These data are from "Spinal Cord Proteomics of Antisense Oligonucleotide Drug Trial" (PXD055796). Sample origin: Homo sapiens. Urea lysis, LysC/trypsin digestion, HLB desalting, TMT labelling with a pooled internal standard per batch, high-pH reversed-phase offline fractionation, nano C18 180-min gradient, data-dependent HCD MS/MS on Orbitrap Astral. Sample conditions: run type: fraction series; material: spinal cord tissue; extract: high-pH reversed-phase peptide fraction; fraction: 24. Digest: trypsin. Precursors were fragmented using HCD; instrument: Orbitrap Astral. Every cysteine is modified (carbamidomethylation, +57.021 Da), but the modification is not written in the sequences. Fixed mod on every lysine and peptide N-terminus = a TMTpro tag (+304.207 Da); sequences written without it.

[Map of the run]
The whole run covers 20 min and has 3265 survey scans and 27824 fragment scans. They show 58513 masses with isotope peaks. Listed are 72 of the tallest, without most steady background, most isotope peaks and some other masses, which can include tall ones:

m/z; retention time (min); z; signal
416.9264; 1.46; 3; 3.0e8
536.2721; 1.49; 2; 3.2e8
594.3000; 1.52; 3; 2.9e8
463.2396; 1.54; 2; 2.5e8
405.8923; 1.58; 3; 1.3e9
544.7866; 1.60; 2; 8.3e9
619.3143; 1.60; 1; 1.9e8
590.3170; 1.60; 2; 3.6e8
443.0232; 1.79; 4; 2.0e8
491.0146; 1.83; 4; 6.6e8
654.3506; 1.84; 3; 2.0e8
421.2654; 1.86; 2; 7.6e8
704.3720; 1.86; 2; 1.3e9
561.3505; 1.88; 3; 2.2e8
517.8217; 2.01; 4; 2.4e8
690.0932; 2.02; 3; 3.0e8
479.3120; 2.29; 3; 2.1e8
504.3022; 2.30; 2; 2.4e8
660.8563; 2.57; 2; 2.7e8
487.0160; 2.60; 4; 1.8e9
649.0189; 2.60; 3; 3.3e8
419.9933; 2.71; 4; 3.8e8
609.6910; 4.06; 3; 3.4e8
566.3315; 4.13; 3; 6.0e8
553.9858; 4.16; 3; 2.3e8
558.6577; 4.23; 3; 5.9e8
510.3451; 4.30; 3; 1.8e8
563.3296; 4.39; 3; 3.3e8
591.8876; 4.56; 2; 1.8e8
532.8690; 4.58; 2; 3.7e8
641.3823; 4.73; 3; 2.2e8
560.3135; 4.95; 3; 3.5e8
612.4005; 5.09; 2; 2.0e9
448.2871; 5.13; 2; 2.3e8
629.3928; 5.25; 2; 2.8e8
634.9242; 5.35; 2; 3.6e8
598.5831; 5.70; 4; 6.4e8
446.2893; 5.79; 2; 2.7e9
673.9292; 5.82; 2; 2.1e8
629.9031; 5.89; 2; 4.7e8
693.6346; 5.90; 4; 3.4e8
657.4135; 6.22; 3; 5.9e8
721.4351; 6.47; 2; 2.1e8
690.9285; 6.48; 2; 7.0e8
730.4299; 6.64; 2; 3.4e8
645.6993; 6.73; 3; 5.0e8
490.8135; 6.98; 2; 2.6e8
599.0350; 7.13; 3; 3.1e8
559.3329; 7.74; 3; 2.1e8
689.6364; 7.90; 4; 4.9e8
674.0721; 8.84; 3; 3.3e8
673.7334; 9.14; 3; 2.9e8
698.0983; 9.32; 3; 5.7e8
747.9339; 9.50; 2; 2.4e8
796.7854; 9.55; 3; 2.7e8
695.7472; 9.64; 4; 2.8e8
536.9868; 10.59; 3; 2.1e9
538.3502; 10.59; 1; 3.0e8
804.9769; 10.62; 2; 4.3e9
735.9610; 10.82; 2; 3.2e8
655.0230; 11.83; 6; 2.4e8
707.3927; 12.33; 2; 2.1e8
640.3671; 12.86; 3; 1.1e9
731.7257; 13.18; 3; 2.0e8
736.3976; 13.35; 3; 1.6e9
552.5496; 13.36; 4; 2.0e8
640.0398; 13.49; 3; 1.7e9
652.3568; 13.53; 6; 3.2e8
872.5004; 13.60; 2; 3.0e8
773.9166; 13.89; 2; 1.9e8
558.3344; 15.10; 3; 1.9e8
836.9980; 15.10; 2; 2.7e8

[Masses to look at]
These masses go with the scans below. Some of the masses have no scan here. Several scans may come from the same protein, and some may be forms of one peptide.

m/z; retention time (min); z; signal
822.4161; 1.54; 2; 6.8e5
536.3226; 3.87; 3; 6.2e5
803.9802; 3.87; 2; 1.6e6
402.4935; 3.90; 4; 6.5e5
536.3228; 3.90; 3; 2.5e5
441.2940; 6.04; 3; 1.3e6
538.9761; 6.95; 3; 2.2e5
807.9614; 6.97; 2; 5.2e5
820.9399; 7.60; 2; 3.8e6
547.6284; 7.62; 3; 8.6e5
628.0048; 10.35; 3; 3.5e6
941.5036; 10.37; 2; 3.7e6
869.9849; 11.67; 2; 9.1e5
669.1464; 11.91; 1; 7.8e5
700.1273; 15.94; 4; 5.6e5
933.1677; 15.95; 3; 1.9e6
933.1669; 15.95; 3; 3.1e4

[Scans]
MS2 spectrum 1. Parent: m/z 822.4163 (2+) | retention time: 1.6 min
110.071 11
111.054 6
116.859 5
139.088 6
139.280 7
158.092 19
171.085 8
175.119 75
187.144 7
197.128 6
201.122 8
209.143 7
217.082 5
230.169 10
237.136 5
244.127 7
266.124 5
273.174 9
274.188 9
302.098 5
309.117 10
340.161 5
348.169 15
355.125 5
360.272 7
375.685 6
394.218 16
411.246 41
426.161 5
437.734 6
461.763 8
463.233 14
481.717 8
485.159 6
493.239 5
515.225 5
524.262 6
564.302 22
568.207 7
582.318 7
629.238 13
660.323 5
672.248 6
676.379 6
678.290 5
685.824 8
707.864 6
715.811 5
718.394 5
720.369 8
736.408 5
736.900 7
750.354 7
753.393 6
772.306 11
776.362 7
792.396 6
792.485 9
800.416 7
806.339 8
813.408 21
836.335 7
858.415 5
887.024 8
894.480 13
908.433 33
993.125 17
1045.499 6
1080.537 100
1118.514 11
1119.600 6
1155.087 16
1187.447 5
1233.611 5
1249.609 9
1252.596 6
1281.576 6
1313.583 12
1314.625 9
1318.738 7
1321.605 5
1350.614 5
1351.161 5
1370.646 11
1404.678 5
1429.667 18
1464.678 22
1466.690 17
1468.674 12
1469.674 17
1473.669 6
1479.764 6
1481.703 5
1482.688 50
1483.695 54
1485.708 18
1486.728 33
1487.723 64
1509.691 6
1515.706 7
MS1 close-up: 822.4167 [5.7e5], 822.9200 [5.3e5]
Peaks accounted for: 175.12 = y1 +R, 274.19 = y2 +V, 411.25 = y3 +H, 736.41 = y6 +PVE, 894.48 = y8 +GT, 1080.54 = y10 +GE, 1252.60 = y12 +GD, 564.30 = b3 +SGD, 750.35 = b5 +GE, 908.43 = b7 +GT, 1233.61 = b10 +PVE, 1370.65 = b11 +H, 685.82 = b11²⁺, 158.09 = y1-NH3, 394.22 = y3-NH3, 718.39 = y6-H2O, 813.41 = p-H2O²⁺, 302.10 = DGE internal, 463.23 = PVEH internal, 110.07 = immonium H
Suggested sequence: SGDGEGTPVEHVR (confidence 0.99)
From: Cytoplasmic FMR1-interacting protein 1 (CYFIP1, Q7L576)

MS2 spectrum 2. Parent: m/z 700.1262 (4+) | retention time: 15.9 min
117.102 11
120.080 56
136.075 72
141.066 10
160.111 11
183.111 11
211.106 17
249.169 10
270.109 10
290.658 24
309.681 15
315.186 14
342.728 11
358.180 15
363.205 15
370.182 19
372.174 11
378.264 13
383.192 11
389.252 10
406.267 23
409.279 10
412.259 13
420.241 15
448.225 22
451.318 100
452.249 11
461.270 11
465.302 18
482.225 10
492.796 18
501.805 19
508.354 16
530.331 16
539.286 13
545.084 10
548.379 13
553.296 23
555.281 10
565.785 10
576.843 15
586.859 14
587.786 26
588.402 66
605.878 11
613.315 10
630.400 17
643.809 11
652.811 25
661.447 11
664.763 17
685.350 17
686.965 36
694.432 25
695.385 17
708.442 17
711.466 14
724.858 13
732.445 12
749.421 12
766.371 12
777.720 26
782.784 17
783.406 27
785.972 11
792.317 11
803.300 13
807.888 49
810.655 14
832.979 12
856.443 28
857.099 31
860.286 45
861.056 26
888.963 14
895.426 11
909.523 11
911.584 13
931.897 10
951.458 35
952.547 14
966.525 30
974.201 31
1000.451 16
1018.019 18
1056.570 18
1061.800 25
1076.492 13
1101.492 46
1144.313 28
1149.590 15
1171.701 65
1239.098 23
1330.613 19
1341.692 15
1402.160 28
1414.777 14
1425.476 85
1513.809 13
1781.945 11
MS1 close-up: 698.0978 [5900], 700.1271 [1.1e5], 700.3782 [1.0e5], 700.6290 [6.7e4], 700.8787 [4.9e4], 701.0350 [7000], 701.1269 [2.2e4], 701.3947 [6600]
Peaks accounted for: 451.32 = y1 +K, 711.47 = y3 +FL, 911.58 = y5 +LS, 406.27 = b1 +T, 553.30 = b2 +M(ox), 1076.49 = b7, 895.43 = b6-H2O, 378.26 = a1, 120.08 = immonium F, 136.08 = immonium Y
Suggested sequence: TM(ox)ADSSYNLEVQNILSFLK (confidence 0.90)
From: Fermitin family homolog 2 (FERMT2, Q96AC1)

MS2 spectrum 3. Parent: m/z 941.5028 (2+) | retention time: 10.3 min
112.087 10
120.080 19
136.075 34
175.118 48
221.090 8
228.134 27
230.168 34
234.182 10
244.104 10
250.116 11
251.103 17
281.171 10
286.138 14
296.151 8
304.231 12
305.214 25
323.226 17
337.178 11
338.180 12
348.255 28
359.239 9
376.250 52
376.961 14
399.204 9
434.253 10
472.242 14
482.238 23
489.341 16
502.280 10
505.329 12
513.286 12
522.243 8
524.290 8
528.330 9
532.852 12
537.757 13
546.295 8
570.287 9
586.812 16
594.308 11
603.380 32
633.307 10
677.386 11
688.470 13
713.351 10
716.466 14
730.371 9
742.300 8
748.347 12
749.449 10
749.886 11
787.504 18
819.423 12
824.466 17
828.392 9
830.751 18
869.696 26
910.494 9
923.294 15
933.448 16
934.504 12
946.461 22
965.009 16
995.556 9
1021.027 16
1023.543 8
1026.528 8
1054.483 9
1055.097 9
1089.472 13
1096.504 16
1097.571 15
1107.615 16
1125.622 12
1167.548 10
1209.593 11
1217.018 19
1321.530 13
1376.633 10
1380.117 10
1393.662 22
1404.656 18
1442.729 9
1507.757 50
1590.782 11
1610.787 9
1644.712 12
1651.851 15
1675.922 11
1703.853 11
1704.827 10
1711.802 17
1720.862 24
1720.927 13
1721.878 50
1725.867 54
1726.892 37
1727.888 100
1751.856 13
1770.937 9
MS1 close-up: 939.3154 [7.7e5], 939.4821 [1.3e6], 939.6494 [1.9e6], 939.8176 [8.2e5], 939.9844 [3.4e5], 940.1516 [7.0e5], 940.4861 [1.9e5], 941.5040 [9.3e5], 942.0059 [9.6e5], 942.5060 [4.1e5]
Peaks accounted for: 175.12 = y1 +R, 338.18 = y2 +Y, 482.24 = y4 +GS, 1393.66 = y12, 376.25 = b1 +A, 489.34 = b2 +L, 603.38 = b3 +N, 716.47 = b4 +L, 787.50 = b5 +A, 828.39 = y7-NH3, 1376.63 = y12-NH3, 1107.62 = b8-NH3, 348.26 = a1, 688.47 = a4, 112.09 = immonium R-NH3, 136.08 = immonium Y, 305.21 = cleaved tag
Suggested sequence: ALNLAYSSIYGSYR (confidence 0.99)
From: Cytoplasmic FMR1-interacting protein 1 (CYFIP1, Q7L576)

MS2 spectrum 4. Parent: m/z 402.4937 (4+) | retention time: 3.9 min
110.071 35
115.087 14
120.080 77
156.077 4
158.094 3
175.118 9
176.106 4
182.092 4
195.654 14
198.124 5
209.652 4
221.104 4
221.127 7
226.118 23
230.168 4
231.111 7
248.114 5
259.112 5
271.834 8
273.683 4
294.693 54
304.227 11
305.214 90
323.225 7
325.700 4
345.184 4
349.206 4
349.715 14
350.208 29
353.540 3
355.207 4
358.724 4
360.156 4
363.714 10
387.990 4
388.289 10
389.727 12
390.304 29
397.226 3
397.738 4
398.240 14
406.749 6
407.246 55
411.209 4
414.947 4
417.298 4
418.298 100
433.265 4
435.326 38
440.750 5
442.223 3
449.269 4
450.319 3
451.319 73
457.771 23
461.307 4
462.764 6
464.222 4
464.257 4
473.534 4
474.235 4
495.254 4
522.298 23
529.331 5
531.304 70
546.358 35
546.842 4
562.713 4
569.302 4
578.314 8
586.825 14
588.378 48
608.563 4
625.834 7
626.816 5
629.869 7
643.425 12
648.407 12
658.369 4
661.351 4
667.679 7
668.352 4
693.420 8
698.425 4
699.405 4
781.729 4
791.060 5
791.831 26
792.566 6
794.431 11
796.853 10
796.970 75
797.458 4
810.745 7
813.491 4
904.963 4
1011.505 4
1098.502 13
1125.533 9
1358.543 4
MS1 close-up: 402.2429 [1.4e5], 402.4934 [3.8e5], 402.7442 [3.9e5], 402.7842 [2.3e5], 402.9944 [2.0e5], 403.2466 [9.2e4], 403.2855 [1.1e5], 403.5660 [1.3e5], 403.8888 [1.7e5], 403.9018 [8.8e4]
Peaks accounted for: 451.32 = y1 +K, 588.38 = y2 +H, 294.69 = y2²⁺, 358.72 = y3²⁺ +Q, 813.49 = y4 +P, 407.25 = y4²⁺, 271.83 = y4³⁺, 457.77 = y5²⁺ +T, 531.30 = y6²⁺ +F, 397.23 = y7³⁺ +Q, 418.30 = b1 +L, 546.36 = b2 +Q, 693.42 = b3 +F, 698.43 = y3-H2O, 699.41 = y3-NH3, 350.21 = y3-NH3²⁺, 522.30 = y6-H2O²⁺, 586.83 = y7-NH3²⁺, 529.33 = b2-NH3, 390.30 = a1, 398.24 = p-NH3⁴⁺, 198.12 = PQ-CO internal, 226.12 = PQ internal, 464.22 = TPQH internal, 474.24 = QFTP internal, 110.07 = immonium H, 120.08 = immonium F, 305.21 = cleaved tag
Suggested sequence: LQFTPQHK (confidence 0.99)
From: Fermitin family homolog 2 (FERMT2, Q96AC1)

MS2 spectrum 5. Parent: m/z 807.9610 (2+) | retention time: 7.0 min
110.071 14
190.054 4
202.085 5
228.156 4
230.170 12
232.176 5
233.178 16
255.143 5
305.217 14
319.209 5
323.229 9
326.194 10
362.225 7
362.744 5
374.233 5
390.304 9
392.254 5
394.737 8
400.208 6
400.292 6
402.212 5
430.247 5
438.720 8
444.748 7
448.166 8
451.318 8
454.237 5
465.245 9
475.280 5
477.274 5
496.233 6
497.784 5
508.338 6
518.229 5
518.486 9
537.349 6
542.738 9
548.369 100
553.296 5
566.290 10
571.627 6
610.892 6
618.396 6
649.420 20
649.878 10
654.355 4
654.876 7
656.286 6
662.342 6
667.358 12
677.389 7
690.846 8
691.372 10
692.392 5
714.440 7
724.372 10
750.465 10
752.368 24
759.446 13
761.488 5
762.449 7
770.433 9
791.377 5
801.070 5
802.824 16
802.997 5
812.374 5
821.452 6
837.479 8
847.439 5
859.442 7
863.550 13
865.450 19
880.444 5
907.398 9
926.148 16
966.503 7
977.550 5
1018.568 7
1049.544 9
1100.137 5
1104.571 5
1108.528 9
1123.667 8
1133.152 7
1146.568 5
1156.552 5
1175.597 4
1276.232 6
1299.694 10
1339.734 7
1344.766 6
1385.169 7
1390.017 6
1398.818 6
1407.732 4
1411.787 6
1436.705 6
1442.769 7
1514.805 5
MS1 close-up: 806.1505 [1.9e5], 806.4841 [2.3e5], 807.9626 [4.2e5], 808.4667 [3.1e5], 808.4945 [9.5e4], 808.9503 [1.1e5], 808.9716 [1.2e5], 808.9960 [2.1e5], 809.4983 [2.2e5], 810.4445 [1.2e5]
Peaks accounted for: 451.32 = y1 +K, 548.37 = y2 +P, 649.42 = y3 +T, 750.47 = y4 +T, 863.55 = y5 +L, 465.25 = b1 +C, 566.29 = b2 +T, 752.37 = b3 +W, 865.45 = b4 +L, 966.50 = b5 +T, 847.44 = b4-H2O, 1049.54 = b6-H2O, 724.37 = a3
Suggested sequence: CTWLTTPK (confidence 0.99)
From: Ribosome quality control complex subunit TCF25 (TCF25, Q9BQ70)

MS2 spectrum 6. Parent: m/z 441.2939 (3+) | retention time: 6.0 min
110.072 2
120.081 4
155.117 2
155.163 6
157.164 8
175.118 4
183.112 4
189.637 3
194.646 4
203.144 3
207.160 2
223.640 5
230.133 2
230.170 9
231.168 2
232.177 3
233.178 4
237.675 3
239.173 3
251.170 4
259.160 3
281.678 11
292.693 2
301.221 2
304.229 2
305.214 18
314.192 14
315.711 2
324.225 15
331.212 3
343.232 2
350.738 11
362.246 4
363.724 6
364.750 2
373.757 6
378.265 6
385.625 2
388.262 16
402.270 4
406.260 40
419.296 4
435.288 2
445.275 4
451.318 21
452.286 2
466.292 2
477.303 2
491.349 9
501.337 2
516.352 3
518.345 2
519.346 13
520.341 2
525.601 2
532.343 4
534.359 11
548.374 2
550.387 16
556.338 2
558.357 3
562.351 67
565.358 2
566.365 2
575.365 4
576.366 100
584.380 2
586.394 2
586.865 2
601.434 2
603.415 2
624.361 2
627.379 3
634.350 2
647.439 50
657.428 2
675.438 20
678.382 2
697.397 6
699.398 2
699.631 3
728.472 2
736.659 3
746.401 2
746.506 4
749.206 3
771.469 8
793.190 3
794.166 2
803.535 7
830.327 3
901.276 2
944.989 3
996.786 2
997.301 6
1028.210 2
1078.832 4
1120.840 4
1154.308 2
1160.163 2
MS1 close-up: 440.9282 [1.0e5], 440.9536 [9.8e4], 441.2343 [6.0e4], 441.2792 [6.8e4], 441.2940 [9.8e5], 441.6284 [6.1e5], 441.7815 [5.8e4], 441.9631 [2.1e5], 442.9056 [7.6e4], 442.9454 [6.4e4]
Peaks accounted for: 451.32 = y1 +K, 550.39 = y2 +V, 647.44 = y3 +P, 324.23 = y3²⁺, 746.51 = y4 +V, 373.76 = y4²⁺, 406.26 = b1 +T, 576.37 = b3 +VA, 675.44 = b4 +V, 315.71 = y3-NH3²⁺, 558.36 = b3-H2O, 657.43 = b4-H2O, 378.27 = a1, 548.37 = a3, 435.29 = p-H2O³⁺, 305.21 = cleaved tag
Suggested sequence: TVAVPVK (confidence 0.90)
From: Transmembrane protein 132D (TMEM132D, Q14C87)

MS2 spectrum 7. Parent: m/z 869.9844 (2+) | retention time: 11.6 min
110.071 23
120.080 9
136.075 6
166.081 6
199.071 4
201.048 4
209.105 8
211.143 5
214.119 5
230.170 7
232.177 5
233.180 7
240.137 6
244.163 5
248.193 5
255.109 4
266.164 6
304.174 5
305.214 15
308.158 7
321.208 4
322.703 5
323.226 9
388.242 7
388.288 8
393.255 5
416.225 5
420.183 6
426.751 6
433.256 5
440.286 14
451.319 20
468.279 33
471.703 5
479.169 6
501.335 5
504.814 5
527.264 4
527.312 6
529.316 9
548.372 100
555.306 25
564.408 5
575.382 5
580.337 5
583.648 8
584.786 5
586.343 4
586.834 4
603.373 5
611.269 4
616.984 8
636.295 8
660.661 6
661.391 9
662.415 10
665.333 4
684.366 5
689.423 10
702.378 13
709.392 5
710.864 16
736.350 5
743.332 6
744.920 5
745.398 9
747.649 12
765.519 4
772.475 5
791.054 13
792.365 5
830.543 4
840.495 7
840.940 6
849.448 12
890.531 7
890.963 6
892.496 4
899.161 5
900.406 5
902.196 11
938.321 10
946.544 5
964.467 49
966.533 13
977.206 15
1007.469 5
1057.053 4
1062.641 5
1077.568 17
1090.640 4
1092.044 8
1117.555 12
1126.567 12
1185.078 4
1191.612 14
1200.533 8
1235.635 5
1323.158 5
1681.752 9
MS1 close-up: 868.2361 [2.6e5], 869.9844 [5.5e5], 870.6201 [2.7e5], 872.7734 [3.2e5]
Peaks accounted for: 451.32 = y1 +K, 548.37 = y2 +P, 662.42 = y3 +N, 890.53 = y5 +DL, 468.28 = b1 +Y, 555.31 = b2 +S, 702.38 = b3 +F, 849.45 = b4 +F, 964.47 = b5 +D, 1077.57 = b6 +L, 1191.61 = b7 +N, 684.37 = b3-H2O, 440.29 = a1, 527.31 = a2, 120.08 = immonium F, 136.08 = immonium Y, 305.21 = cleaved tag
Suggested sequence: YSFFDLNPK (confidence 0.99)
From: Fermitin family homolog 2 (FERMT2, Q96AC1) (or a close relative)

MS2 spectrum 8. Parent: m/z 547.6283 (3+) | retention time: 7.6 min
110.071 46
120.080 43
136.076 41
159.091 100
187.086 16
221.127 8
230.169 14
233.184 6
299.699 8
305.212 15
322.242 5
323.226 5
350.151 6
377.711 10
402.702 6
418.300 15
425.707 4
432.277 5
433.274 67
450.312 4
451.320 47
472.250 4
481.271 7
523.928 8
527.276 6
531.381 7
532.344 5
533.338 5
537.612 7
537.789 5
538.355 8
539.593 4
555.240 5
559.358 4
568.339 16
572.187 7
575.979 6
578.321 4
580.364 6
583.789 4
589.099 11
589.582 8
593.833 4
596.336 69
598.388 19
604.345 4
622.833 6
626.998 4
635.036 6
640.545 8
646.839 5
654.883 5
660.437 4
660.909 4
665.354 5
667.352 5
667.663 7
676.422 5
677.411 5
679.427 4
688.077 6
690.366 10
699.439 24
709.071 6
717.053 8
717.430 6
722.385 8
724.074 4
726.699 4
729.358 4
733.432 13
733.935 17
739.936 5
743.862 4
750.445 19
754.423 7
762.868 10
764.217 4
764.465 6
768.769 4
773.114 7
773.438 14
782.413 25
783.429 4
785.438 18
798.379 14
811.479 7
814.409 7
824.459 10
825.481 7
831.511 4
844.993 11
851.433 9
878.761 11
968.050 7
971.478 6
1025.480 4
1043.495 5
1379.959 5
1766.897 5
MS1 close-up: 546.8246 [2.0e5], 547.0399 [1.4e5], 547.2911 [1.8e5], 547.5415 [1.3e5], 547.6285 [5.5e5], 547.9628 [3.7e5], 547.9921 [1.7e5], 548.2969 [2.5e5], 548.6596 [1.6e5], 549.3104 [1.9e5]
Peaks accounted for: 451.32 = y1 +K, 598.39 = y2 +F, 299.70 = y2²⁺, 699.44 = y3 +T, 433.27 = b1 +Q, 596.34 = b2 +Y, 782.41 = b3 +W, 1043.50 = b5 +CT, 578.32 = b2-H2O, 1025.48 = b5-H2O, 568.34 = a2, 754.42 = a3, 350.15 = YW internal, 120.08 = immonium F, 136.08 = immonium Y, 159.09 = immonium W, 305.21 = cleaved tag
Suggested sequence: QYWCTFK (confidence 0.99)
From: Fermitin family homolog 2 (FERMT2, Q96AC1)

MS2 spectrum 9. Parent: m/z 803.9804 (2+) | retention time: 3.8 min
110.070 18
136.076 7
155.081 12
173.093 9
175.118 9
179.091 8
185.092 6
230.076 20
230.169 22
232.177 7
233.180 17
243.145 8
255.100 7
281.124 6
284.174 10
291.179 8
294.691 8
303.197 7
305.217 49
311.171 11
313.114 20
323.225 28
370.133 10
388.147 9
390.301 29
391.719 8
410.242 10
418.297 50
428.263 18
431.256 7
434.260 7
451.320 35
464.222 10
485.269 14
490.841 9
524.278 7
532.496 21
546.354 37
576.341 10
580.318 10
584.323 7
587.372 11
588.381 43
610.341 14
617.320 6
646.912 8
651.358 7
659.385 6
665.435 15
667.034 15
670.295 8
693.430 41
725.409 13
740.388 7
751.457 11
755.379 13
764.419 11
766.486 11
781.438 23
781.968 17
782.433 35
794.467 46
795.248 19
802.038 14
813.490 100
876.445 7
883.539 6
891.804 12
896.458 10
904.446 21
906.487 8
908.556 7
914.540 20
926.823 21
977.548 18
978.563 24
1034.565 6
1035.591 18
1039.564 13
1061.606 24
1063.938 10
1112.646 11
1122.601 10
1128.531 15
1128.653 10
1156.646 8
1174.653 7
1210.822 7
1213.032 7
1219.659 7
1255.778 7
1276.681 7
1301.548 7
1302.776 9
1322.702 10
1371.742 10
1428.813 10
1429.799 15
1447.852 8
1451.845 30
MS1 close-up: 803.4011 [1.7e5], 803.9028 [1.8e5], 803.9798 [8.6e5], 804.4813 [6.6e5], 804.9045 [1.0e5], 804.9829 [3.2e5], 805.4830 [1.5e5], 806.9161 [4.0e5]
The same neutral mass as scan 4, in a different charge state and at about the same time. Shared peaks include that scan's b1, b2, b3, y1, y2 and y4.
Peaks accounted for: 451.32 = y1 +K, 588.38 = y2 +H, 813.49 = y4 +PQ, 914.54 = y5 +T, 1061.61 = y6 +F, 418.30 = b1 +L, 546.35 = b2 +Q, 693.43 = b3 +F, 794.47 = b4 +T, 1156.65 = b7 +PQH, 390.30 = a1, 665.44 = a3, 1128.65 = a7, 464.22 = TPQH internal, 110.07 = immonium H
Suggested sequence: LQFTPQHK (confidence 0.98)
From: Fermitin family homolog 2 (FERMT2, Q96AC1)

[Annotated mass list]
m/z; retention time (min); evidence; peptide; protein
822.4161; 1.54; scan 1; SGDGEGTPVEHVR; CYFIP1
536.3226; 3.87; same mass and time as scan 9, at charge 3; LQFTPQHK; FERMT2
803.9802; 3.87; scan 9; LQFTPQHK; FERMT2
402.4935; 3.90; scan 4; LQFTPQHK; FERMT2
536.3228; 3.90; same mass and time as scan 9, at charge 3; LQFTPQHK; FERMT2
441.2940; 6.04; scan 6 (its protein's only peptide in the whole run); TVAVPVK; TMEM132D (rests on one peptide)
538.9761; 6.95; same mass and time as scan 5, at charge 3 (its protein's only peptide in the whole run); CTWLTTPK; TCF25 (rests on one peptide)
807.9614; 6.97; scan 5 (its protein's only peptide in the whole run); CTWLTTPK; TCF25 (rests on one peptide)
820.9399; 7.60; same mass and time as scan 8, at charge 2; QYWCTFK; FERMT2
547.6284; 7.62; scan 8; QYWCTFK; FERMT2
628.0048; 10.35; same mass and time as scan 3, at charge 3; ALNLAYSSIYGSYR; CYFIP1
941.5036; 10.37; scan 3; ALNLAYSSIYGSYR; CYFIP1
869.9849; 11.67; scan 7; YSFFDLNPK; FERMT2 (or a close relative)
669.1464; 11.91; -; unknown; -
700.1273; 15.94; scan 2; TM(ox)ADSSYNLEVQNILSFLK; FERMT2
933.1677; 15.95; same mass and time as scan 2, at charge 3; TM(ox)ADSSYNLEVQNILSFLK; FERMT2
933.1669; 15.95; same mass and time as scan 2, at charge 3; TM(ox)ADSSYNLEVQNILSFLK; FERMT2

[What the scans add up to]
- Scans 1 and 3: 2 peptides of Cytoplasmic FMR1-interacting protein 1 (CYFIP1, Q7L576). These scans cover residues 893-906 and 1228-1240 of its 1253 residues.
- Scans 2, 4, 7, 8 and 9: 4 peptides of Fermitin family homolog 2 (FERMT2, Q96AC1). These scans cover residues 90-97, 277-285, 394-400 and 479-497 of its 680 residues. 1 of the peptides could also come from a close relative.